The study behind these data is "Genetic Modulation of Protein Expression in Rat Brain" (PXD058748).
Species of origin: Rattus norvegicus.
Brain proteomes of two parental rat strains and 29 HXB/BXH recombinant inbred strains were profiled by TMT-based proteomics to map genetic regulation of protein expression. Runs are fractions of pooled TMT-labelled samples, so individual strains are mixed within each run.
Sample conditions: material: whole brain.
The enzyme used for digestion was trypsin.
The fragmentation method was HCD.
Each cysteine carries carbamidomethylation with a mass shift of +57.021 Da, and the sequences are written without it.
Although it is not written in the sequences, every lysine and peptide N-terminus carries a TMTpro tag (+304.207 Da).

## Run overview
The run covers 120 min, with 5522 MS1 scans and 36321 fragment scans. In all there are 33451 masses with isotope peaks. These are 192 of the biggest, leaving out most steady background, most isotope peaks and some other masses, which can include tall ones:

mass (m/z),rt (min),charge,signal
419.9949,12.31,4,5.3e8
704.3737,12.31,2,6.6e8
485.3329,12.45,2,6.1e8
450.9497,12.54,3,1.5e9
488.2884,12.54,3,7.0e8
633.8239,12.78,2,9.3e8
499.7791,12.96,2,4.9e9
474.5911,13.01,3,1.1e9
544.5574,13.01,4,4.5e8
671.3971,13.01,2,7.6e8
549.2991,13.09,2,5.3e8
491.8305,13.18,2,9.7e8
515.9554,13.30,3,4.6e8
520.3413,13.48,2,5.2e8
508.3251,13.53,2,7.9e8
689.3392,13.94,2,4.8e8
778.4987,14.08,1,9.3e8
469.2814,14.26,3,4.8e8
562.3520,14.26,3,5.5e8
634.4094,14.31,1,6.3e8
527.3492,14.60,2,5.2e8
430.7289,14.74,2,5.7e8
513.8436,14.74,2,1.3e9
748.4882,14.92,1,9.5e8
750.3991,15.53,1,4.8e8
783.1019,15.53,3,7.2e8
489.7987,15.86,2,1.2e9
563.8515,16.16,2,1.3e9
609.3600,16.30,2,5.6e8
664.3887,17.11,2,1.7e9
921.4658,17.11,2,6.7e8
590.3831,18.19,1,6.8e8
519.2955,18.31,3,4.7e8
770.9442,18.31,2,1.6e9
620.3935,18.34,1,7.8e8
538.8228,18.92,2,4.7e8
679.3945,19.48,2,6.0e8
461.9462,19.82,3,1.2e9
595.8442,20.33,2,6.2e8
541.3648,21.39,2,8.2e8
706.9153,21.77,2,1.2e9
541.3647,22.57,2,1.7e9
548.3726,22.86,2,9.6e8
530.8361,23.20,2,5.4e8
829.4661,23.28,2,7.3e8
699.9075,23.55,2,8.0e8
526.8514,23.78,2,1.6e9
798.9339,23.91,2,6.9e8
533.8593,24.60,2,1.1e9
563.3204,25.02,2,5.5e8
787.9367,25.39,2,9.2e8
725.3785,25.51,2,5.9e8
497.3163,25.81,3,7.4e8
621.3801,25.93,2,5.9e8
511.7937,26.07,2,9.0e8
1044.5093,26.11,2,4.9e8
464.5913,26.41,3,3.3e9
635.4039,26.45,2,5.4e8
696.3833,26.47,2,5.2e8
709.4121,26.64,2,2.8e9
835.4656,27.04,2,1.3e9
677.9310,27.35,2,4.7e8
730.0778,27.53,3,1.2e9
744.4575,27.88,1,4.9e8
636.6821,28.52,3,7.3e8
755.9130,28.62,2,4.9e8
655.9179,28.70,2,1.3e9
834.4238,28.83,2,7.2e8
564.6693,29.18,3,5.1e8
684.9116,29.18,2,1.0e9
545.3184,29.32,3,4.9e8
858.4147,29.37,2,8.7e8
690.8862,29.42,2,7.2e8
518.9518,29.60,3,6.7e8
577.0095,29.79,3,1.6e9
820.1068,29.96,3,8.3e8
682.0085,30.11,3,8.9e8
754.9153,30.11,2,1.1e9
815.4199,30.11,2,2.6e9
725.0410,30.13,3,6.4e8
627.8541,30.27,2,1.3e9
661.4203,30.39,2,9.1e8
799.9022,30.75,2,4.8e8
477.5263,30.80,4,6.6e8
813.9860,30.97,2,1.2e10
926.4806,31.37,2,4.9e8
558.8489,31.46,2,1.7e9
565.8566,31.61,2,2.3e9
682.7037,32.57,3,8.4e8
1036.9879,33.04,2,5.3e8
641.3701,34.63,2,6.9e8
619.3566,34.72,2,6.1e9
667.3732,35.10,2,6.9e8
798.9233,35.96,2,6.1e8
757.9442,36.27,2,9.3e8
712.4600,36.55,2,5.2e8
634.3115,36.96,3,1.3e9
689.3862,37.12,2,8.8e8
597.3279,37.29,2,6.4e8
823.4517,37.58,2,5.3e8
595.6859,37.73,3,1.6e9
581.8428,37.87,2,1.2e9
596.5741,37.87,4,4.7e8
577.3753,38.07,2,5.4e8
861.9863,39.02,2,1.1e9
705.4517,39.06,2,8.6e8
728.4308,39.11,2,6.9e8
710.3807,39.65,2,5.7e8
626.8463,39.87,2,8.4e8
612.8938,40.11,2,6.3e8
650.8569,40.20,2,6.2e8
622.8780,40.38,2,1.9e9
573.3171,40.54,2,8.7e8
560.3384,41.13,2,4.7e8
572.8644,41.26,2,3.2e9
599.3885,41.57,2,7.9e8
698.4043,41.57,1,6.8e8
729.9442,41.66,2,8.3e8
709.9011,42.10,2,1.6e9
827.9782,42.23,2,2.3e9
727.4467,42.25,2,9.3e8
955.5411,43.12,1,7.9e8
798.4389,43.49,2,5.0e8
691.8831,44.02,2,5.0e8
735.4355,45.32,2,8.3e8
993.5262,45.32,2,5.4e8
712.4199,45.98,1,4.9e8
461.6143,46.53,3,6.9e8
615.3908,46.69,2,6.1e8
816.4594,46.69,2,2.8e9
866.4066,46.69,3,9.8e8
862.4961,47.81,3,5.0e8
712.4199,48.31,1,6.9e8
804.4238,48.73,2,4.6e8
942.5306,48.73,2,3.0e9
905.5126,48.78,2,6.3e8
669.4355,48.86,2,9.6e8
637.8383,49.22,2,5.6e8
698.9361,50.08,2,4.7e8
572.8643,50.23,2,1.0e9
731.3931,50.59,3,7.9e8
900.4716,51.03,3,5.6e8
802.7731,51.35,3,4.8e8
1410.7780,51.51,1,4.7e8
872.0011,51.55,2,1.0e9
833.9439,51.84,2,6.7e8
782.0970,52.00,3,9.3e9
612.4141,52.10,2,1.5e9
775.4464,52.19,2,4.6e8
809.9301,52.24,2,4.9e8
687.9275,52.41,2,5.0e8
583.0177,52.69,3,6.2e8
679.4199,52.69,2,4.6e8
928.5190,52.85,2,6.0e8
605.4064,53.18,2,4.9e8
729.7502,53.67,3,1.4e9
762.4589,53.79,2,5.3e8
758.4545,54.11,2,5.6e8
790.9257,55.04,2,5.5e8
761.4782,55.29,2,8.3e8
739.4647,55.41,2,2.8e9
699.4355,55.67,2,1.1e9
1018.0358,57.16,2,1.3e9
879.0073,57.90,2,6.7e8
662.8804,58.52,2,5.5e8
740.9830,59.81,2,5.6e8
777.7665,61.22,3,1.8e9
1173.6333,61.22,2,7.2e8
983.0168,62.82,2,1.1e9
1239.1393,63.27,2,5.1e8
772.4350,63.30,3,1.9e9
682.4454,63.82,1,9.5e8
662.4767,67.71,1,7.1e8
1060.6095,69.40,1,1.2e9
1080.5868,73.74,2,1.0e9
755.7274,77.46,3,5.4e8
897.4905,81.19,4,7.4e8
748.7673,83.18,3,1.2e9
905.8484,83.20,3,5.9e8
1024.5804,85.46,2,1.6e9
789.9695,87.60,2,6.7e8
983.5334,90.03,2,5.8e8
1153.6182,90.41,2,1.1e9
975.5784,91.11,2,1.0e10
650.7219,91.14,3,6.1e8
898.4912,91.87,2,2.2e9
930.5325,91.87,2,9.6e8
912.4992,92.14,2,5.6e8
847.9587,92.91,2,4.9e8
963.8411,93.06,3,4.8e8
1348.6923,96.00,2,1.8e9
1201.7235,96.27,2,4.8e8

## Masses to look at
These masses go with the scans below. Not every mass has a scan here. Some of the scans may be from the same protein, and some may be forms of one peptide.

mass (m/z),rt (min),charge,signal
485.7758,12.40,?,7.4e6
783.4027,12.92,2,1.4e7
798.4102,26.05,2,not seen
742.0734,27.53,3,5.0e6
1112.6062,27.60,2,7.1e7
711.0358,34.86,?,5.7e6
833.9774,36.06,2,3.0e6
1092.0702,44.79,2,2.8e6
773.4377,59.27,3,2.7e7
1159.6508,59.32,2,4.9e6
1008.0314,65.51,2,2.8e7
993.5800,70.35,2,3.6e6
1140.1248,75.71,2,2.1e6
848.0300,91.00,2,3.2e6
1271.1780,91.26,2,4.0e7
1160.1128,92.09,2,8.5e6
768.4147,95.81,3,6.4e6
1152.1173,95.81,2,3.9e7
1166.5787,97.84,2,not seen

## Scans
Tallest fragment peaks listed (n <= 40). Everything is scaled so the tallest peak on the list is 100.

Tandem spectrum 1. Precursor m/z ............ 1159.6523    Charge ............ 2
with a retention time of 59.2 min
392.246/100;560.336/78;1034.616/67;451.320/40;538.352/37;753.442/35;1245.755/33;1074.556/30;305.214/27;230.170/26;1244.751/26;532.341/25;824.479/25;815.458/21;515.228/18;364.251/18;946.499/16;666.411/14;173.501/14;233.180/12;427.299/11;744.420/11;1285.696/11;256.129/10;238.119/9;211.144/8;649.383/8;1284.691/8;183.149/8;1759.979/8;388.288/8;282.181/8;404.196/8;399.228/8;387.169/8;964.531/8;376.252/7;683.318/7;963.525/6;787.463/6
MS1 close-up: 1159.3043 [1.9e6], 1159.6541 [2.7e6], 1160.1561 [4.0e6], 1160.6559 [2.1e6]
ID: SPAPSAMQPLPLASQSK
P(correct): 99%
Lower-ranked matches: none in contention
Source protein: Ras association (RalGDS/AF-6) and pleckstrin homology domains 1 (Raph1, A0A8I6A272)
Annotated peaks: 451.320 (y1) | 538.352 (y2) | 666.411 (y3) | 753.442 (y4) | 824.479 (y5) | 1034.616 (y7) | 1244.751 (y9) | 392.246 (b1) | 560.336 (b3) | 744.420 (b5) | 815.458 (b6) | 946.499 (b7) | 1074.556 (b8) | 1284.691 (b10) | 649.383 (y3-NH3) | 364.251 (a1) | 532.341 (a3) | 787.463 (a6) | 183.149 (int(PL-CO)) | 211.144 (int(PL)) | 238.119 (int(APS-H2O)) | 256.129 (int(APS)) | 282.181 (int(PLA)) | 387.169 (int(PSAM)) | 515.228 (int(PSAMQ)) | 305.214 (cleaved tag) | 1245.755 (y9 13C) | 1285.696 (b10 13C)

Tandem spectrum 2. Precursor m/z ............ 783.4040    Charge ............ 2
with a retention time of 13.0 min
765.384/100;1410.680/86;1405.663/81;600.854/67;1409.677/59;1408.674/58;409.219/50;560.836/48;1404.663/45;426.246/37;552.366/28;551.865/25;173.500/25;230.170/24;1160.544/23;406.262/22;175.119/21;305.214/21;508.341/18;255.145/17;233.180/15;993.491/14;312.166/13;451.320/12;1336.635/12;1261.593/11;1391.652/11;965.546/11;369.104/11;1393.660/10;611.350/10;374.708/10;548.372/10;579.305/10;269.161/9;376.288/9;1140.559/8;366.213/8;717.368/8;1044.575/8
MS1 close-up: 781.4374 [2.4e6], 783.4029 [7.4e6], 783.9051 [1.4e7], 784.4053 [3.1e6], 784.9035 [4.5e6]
ID: TGGGGSQGSFPGPR
P(correct): 90%
Lower-ranked matches: none in contention
Source protein: Leucine zipper tumor suppressor family member 3 (Lzts3, G3V8V8)
Annotated peaks: 175.119 (y1) | 426.246 (y4) | 717.368 (y7) | 1160.544 (y13) | 406.262 (b1) | 993.491 (b9) | 1140.559 (b10) | 255.145 (y2-NH3) | 312.166 (y3-NH3) | 409.219 (y4-NH3) | 305.214 (cleaved tag)

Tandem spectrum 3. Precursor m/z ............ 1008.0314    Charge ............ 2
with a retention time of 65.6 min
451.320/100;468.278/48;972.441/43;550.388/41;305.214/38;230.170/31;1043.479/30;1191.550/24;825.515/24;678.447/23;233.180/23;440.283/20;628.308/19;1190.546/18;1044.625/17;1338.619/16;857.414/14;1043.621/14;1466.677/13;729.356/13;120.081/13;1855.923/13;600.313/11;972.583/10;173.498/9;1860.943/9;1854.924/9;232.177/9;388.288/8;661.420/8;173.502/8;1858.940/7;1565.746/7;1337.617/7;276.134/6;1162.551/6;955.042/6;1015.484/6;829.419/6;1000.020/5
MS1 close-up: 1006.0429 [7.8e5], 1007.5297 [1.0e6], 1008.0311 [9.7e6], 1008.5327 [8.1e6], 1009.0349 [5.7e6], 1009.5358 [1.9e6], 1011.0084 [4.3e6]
ID: YCTQDAFFQVK
P(correct): 99%
Lower-ranked matches: none in contention
Source protein: Delta(3,5)-Delta(2,4)-dienoyl-CoA isomerase, mitochondrial (Ech1, Q62651)
Annotated peaks: 451.320 (y1) | 550.388 (y2) | 678.447 (y3) | 825.515 (y4) | 972.583 (y5) | 1043.621 (y6) | 468.278 (b1) | 628.308 (b2) | 729.356 (b3) | 857.414 (b4) | 972.441 (b5) | 1043.479 (b6) | 1190.546 (b7) | 1337.617 (b8) | 661.420 (y3-NH3) | 440.283 (a1) | 600.313 (a2) | 829.419 (a4) | 1015.484 (a6) | 1162.551 (a7) | 276.134 (int(FQ)) | 120.081 (immonium F) | 305.214 (cleaved tag) | 1044.625 (y6 13C) | 1191.550 (b7 13C)

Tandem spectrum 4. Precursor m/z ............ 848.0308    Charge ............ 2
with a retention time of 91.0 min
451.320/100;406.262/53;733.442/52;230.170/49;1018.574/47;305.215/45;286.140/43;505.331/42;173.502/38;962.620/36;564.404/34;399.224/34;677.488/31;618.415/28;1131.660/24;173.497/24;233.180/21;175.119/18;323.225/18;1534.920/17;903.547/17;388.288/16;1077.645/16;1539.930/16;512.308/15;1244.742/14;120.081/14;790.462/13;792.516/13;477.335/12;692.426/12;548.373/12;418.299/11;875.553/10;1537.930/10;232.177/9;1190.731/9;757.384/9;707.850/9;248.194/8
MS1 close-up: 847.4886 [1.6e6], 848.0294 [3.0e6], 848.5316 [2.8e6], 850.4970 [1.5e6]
ID: TVIDGLDLLK
P(correct): 99%
Lower-ranked matches: none in contention
Source protein: Nonsense-mediated mRNA decay factor (Smg5, E9PU03)
Annotated peaks: 451.320 (y1) | 564.404 (y2) | 677.488 (y3) | 792.516 (y4) | 962.620 (y6) | 1077.645 (y7) | 1190.731 (y8) | 406.262 (b1) | 505.331 (b2) | 618.415 (b3) | 733.442 (b4) | 790.462 (b5) | 903.547 (b6) | 1018.574 (b7) | 1131.660 (b8) | 1244.742 (b9) | 477.335 (a2) | 875.553 (a6) | 286.140 (int(IDG)) | 399.224 (int(IDGL)) | 305.215 (cleaved tag)

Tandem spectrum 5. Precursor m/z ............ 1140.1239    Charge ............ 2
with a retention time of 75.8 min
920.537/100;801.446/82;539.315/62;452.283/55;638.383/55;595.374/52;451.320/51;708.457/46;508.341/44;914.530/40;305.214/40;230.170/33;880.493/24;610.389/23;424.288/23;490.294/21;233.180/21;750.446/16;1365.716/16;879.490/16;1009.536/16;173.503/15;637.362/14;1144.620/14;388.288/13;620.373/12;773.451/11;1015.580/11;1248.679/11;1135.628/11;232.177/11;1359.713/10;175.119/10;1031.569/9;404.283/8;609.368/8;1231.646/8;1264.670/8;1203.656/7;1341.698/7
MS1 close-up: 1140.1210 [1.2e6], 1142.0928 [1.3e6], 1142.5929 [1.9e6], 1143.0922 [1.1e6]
ID: FSVYITESQPDLSGK
P(correct): 99%
Lower-ranked matches: none in contention
Source protein: Translation initiation factor eIF2B subunit alpha (Eif2b1, Q64270)
Annotated peaks: 451.320 (y1) | 508.341 (y2) | 595.374 (y3) | 708.457 (y4) | 920.537 (y6) | 1135.628 (y8) | 1264.670 (y9) | 1365.716 (y10) | 452.283 (b1) | 539.315 (b2) | 638.383 (b3) | 801.446 (b4) | 914.530 (b5) | 1015.580 (b6) | 1144.620 (b7) | 1231.646 (b8) | 1359.713 (b9) | 1031.569 (y7-NH3) | 620.373 (b3-H2O) | 1341.698 (b9-H2O) | 424.288 (a1) | 610.389 (a3) | 773.451 (a4) | 1203.656 (a8) | 305.214 (cleaved tag)

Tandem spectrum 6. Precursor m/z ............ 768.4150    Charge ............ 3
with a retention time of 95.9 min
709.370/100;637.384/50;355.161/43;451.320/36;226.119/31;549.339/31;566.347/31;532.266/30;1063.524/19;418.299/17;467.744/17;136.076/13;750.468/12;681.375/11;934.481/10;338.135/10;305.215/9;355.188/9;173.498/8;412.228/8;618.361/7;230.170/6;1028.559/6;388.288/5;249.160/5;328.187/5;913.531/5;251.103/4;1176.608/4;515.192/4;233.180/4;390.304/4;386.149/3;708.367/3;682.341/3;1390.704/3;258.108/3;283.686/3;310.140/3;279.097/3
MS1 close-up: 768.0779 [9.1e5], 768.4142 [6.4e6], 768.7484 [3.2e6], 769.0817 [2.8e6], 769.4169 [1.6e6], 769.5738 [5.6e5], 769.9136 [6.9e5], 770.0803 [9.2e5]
ID: LMCPQEIVDYIADK
P(correct): 99%
Lower-ranked matches: none in contention
Source protein: Acyl carrier protein (Ndufab1, A6I8V9)
Annotated peaks: 451.320 (y1) | 566.347 (y2) | 637.384 (y3) | 750.468 (y4) | 913.531 (y5) | 1028.559 (y6) | 418.299 (b1) | 549.339 (b2) | 709.370 (b3) | 934.481 (b5) | 1063.524 (b6) | 1176.608 (b7) | 1390.704 (b9) | 390.304 (a1) | 681.375 (a3) | 226.119 (int(PQ)) | 251.103 (int(DY-CO)) | 258.108 (int(QE)) | 279.097 (int(DY)) | 328.187 (int(IVD)) | 355.161 (int(PQE)) | 386.149 (int(CPQ)) | 515.192 (int(CPQE)) | 682.341 (int(PQEIVD)) | 136.076 (immonium Y) | 305.215 (cleaved tag)

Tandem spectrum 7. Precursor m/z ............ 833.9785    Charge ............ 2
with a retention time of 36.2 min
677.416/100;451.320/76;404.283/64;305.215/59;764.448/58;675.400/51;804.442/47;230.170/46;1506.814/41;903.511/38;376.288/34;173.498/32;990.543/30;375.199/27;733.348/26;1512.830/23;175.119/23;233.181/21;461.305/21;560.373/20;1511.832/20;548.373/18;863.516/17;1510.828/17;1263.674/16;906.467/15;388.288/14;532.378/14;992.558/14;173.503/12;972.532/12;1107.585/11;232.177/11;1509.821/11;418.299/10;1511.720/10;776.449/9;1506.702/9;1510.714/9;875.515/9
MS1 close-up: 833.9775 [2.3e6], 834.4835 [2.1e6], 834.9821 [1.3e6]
ID: VGVDEVSPEK
P(correct): 99%
Lower-ranked matches: none in contention
Source protein: Complement component C9 (C9, Q62930)
Annotated peaks: 451.320 (y1) | 677.416 (y3) | 764.448 (y4) | 863.516 (y5) | 992.558 (y6) | 1107.585 (y7) | 1263.674 (y9) | 404.283 (b1) | 461.305 (b2) | 560.373 (b3) | 675.400 (b4) | 804.442 (b5) | 903.511 (b6) | 990.543 (b7) | 972.532 (b7-H2O) | 376.288 (a1) | 532.378 (a3) | 776.449 (a5) | 875.515 (a6) | 305.215 (cleaved tag)

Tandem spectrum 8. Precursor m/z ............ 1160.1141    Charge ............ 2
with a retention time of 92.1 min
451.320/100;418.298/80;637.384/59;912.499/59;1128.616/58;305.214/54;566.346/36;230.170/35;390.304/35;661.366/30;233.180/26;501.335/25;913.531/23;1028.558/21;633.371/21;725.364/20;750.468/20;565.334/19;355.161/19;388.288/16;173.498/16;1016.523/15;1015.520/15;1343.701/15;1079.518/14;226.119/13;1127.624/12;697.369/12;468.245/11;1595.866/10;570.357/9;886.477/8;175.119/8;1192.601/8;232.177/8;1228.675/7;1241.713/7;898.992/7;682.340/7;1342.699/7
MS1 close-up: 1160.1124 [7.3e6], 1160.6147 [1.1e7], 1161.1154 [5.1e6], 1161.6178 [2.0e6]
Compared with scan 6, this peptide measures about 15.99 Da heavier. Shared peaks include scan 6's b1, y1, y2, y3, y4, y5 and y6. Moved by the same mass: that scan's b2 to 565.334, b3 to 725.364, b6 to 1079.518, b7 to 1192.601.
ID: LM(ox)CPQEIVDYIADK
P(correct): 99%
Lower-ranked matches: none in contention
Source protein: Acyl carrier protein (Ndufab1, A6I8V9)
Annotated peaks: 451.320 (y1) | 566.346 (y2) | 637.384 (y3) | 750.468 (y4) | 913.531 (y5) | 1028.558 (y6) | 1127.624 (y7) | 418.298 (b1) | 565.334 (b2) | 725.364 (b3) | 1079.518 (b6) | 1192.601 (b7) | 501.335 (b2-CH4SO) | 661.366 (b3-CH4SO) | 886.477 (b5-CH4SO) | 1015.520 (b6-CH4SO) | 1342.699 (b9-CH4SO) | 390.304 (a1) | 697.369 (a3) | 226.119 (int(PQ)) | 355.161 (int(PQE)) | 468.245 (int(PQEI)) | 682.340 (int(PQEIVD)) | 305.214 (cleaved tag) | 1016.523 (b6-CH4SO 13C)

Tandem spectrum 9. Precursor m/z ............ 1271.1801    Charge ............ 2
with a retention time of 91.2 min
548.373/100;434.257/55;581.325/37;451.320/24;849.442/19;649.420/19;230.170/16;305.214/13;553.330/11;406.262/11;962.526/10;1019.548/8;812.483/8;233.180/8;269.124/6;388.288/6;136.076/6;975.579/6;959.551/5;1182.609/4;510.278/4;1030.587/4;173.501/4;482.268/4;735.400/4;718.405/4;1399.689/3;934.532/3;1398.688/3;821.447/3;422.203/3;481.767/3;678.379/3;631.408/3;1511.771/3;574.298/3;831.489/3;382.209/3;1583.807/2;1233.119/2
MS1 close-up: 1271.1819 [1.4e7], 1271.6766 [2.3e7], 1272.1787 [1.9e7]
ID: EFPGNLGYSELAFYTPK
P(correct): 99%
Lower-ranked matches: none in contention
Source protein: Vacuolar protein sorting-associated protein 18 homolog (Vps18, F7F0E9)
Annotated peaks: 451.320 (y1) | 548.373 (y2) | 649.420 (y3) | 812.483 (y4) | 959.551 (y5) | 1030.587 (y6) | 434.257 (b1) | 581.325 (b2) | 678.379 (b3) | 735.400 (b4) | 849.442 (b5) | 962.526 (b6) | 1019.548 (b7) | 1182.609 (b8) | 1398.688 (b10) | 1511.771 (b11) | 631.408 (y3-H2O) | 406.262 (a1) | 553.330 (a2) | 821.447 (a5) | 934.532 (a6) | 269.124 (int(PGN)) | 382.209 (int(PGNL)) | 136.076 (immonium Y) | 305.214 (cleaved tag) | 1399.689 (b10 13C)

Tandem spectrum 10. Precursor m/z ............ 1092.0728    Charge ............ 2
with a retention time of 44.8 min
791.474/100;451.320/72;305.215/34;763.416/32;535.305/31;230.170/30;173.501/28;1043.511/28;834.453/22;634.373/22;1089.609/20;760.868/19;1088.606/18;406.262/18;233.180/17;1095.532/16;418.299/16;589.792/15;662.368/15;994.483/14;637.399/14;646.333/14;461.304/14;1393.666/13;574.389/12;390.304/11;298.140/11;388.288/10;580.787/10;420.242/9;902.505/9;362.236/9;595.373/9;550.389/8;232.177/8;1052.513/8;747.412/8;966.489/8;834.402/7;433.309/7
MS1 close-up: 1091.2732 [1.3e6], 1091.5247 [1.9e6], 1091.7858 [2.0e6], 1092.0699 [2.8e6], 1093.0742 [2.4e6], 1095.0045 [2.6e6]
ID: TEVEACTPAEPGWK
P(correct): 99%
Lower-ranked matches: none in contention
Source protein: Zc3hc1 protein (Zc3hc1, B2RYM6)
Annotated peaks: 451.320 (y1) | 637.399 (y2) | 791.474 (y4) | 1088.606 (y7) | 406.262 (b1) | 535.305 (b2) | 634.373 (b3) | 763.416 (b4) | 834.453 (b5) | 994.483 (b6) | 1095.532 (b7) | 433.309 (y1-H2O) | 902.505 (y5-H2O) | 966.489 (a6) | 298.140 (int(PAE)) | 305.215 (cleaved tag) | 1089.609 (y7 13C)

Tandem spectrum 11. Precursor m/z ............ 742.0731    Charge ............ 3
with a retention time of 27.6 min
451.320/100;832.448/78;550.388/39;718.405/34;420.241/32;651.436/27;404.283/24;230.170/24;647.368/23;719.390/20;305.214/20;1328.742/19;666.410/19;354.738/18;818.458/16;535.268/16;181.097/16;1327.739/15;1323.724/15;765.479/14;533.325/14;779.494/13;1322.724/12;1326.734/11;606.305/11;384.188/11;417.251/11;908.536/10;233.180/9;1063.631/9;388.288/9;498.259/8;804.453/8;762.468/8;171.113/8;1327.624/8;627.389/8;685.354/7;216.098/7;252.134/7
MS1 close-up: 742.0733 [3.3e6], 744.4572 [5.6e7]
ID: VENANPTANTEQTVK
P(correct): 99%
Lower-ranked matches: none in contention
Source protein: Leucine-rich repeat-containing protein 7 (Lrrc7, P70587)
Annotated peaks: 451.320 (y1) | 550.388 (y2) | 651.436 (y3) | 779.494 (y4) | 908.536 (y5) | 404.283 (b1) | 533.325 (b2) | 647.368 (b3) | 718.405 (b4) | 832.448 (b5) | 762.468 (y4-NH3) | 804.453 (a5) | 216.098 (int(NT)) | 384.188 (int(ANPT)) | 305.214 (cleaved tag)

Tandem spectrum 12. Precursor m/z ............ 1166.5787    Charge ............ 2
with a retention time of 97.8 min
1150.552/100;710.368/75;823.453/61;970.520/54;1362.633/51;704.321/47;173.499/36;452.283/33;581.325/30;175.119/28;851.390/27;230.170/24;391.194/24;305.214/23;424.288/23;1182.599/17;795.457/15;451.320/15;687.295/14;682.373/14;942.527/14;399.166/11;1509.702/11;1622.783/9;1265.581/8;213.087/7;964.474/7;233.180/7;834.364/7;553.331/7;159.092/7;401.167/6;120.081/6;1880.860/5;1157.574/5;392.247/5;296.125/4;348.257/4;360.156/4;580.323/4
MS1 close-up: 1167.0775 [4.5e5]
ID: FEELFPDWIFPSESER
P(correct): 99%
Lower-ranked matches: none in contention
Source protein: Mitogen-activated protein kinase 9 (Mapk9, P49186)
Annotated peaks: 175.119 (y1) | 391.194 (y3) | 704.321 (y6) | 851.390 (y7) | 964.474 (y8) | 1150.552 (y9) | 1265.581 (y10) | 1362.633 (y11) | 1509.702 (y12) | 1622.783 (y13) | 1880.860 (y15) | 452.283 (b1) | 581.325 (b2) | 710.368 (b3) | 823.453 (b4) | 970.520 (b5) | 1182.599 (b7) | 687.295 (y6-NH3) | 834.364 (y7-NH3) | 424.288 (a1) | 553.331 (a2) | 682.373 (a3) | 795.457 (a4) | 942.527 (a5) | 1157.574 (prec-H2O^2+) | 213.087 (int(PD)) | 360.156 (int(FPD)) | 399.166 (int(PDW)) | 401.167 (int(PSES)) | 120.081 (immonium F) | 159.092 (immonium W) | 305.214 (cleaved tag)

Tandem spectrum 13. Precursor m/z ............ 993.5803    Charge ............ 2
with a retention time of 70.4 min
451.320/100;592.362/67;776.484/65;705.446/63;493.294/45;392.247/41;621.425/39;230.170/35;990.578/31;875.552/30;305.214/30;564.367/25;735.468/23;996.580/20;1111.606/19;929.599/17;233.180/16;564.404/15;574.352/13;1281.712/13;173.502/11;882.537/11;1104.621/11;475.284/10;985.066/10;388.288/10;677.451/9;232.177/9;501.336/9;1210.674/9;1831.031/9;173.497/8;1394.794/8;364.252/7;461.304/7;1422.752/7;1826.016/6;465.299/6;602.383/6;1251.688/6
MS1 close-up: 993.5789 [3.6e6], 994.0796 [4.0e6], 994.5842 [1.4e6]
ID: STVLAVDNFNGIK
P(correct): 99%
Lower-ranked matches: none in contention
Source protein: RNA-binding motif protein, X-linked 2 (Rbmx2, B0BN49)
Annotated peaks: 451.320 (y1) | 564.404 (y2) | 621.425 (y3) | 735.468 (y4) | 882.537 (y5) | 996.580 (y6) | 1111.606 (y7) | 1210.674 (y8) | 1281.712 (y9) | 1394.794 (y10) | 392.247 (b1) | 493.294 (b2) | 592.362 (b3) | 705.446 (b4) | 776.484 (b5) | 875.552 (b6) | 990.578 (b7) | 1104.621 (b8) | 1251.688 (b9) | 1422.752 (b11) | 475.284 (b2-H2O) | 574.352 (b3-H2O) | 364.252 (a1) | 465.299 (a2) | 564.367 (a3) | 677.451 (a4) | 985.066 (prec-NH3^2+) | 305.214 (cleaved tag)

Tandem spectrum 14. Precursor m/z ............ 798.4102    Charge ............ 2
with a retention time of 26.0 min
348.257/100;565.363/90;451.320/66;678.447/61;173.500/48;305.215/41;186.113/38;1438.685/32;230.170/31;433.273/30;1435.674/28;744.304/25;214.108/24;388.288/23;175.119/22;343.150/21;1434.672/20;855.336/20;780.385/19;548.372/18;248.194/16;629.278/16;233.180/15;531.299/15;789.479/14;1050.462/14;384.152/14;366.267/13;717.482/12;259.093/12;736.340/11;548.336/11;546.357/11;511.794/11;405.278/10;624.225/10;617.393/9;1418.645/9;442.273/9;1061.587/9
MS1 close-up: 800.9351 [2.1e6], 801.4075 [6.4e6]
ID: QIANELNSSCR
P(correct): 90%
Lower-ranked matches: none in contention
Source protein: WASH complex subunit 5 (Washc5, A0A8I6AFP0)
Annotated peaks: 175.119 (y1) | 736.340 (y6) | 1050.462 (y9) | 433.273 (b1) | 546.357 (b2) | 617.393 (b3) | 405.278 (a1) | 305.215 (cleaved tag)

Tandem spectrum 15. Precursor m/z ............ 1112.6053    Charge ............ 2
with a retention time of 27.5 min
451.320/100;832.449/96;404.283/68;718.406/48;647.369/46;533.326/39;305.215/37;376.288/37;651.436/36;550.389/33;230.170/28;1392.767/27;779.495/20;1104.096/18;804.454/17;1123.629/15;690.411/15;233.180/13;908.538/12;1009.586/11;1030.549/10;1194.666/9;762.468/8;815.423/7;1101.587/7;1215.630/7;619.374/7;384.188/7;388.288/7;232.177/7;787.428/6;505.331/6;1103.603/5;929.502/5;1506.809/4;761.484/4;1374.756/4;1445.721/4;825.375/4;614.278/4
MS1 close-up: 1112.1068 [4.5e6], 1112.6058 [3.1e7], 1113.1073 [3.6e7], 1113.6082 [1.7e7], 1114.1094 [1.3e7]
Same neutral mass as scan 11, in a different charge state and at about the same time. Shared peaks include scan 11's b3, b4, b5, y1, y2, y3, y4 and y5.
ID: VENANPTANTEQTVK
P(correct): 99%
Lower-ranked matches: none in contention
Source protein: Leucine-rich repeat-containing protein 7 (Lrrc7, P70587)
Annotated peaks: 451.320 (y1) | 550.389 (y2) | 651.436 (y3) | 779.495 (y4) | 908.538 (y5) | 1009.586 (y6) | 1123.629 (y7) | 1194.666 (y8) | 1392.767 (y10) | 1506.809 (y11) | 404.283 (b1) | 533.326 (b2) | 647.369 (b3) | 718.406 (b4) | 832.449 (b5) | 929.502 (b6) | 1030.549 (b7) | 1101.587 (b8) | 1215.630 (b9) | 1445.721 (b11) | 761.484 (y4-H2O) | 762.468 (y4-NH3) | 1374.756 (y10-H2O) | 815.423 (b5-NH3) | 376.288 (a1) | 505.331 (a2) | 619.374 (a3) | 690.411 (a4) | 804.454 (a5) | 1103.603 (prec-H2O^2+) | 1104.096 (prec-NH3^2+) | 384.188 (int(ANPT)) | 614.278 (int(PTANTE)) | 305.215 (cleaved tag)

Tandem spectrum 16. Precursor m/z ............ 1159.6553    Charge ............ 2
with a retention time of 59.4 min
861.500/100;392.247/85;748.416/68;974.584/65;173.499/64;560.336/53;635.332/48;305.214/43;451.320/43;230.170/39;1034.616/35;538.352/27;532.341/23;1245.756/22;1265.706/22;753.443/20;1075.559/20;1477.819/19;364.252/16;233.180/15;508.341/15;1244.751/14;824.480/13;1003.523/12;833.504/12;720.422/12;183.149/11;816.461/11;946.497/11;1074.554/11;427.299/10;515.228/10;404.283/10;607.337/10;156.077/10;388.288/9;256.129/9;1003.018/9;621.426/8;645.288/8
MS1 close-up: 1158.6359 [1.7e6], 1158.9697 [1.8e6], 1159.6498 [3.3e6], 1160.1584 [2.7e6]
The same precursor as scan 1 and at about the same time. Recurring here: scan 1's b7, b8, y1, y2, y4, y5, y7 and y9.
ID: SPAPSAMQPLPLASQSK
P(correct): 99%
Lower-ranked matches: none in contention
Source protein: Ras association (RalGDS/AF-6) and pleckstrin homology domains 1 (Raph1, A0A8I6A272)
Annotated peaks: 451.320 (y1) | 538.352 (y2) | 753.443 (y4) | 824.480 (y5) | 1034.616 (y7) | 1244.751 (y9) | 392.247 (b1) | 560.336 (b3) | 946.497 (b7) | 1074.554 (b8) | 364.252 (a1) | 532.341 (a3) | 256.129 (int(APS)) | 515.228 (int(PSAMQ)) | 305.214 (cleaved tag)

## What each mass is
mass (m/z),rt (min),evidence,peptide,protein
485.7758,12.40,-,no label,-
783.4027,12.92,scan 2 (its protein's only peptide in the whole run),TGGGGSQGSFPGPR,Lzts3 (rests on one peptide)
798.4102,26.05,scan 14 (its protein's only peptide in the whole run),QIANELNSSCR,Washc5 (rests on one peptide)
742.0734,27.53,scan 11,VENANPTANTEQTVK,Lrrc7
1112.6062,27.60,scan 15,VENANPTANTEQTVK,Lrrc7
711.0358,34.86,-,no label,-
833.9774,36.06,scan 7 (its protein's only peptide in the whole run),VGVDEVSPEK,C9 (rests on one peptide)
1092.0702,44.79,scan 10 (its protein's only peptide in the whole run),TEVEACTPAEPGWK,Zc3hc1 (rests on one peptide)
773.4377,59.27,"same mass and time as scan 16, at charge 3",SPAPSAMQPLPLASQSK,Raph1
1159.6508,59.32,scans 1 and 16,SPAPSAMQPLPLASQSK,Raph1
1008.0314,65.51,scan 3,YCTQDAFFQVK,Ech1
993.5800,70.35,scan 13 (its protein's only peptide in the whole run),STVLAVDNFNGIK,Rbmx2 (rests on one peptide)
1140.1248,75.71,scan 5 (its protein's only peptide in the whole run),FSVYITESQPDLSGK,Eif2b1 (rests on one peptide)
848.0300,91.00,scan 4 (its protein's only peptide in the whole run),TVIDGLDLLK,Smg5 (rests on one peptide)
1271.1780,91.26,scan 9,EFPGNLGYSELAFYTPK,Vps18
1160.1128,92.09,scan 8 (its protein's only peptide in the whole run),LM(ox)CPQEIVDYIADK,Ndufab1 (rests on one peptide)
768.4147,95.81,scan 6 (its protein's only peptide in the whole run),LMCPQEIVDYIADK,Ndufab1 (rests on one peptide)
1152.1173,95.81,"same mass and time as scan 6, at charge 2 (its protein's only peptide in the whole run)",LMCPQEIVDYIADK,Ndufab1 (rests on one peptide)
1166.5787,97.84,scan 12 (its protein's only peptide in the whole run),FEELFPDWIFPSESER,Mapk9 (rests on one peptide)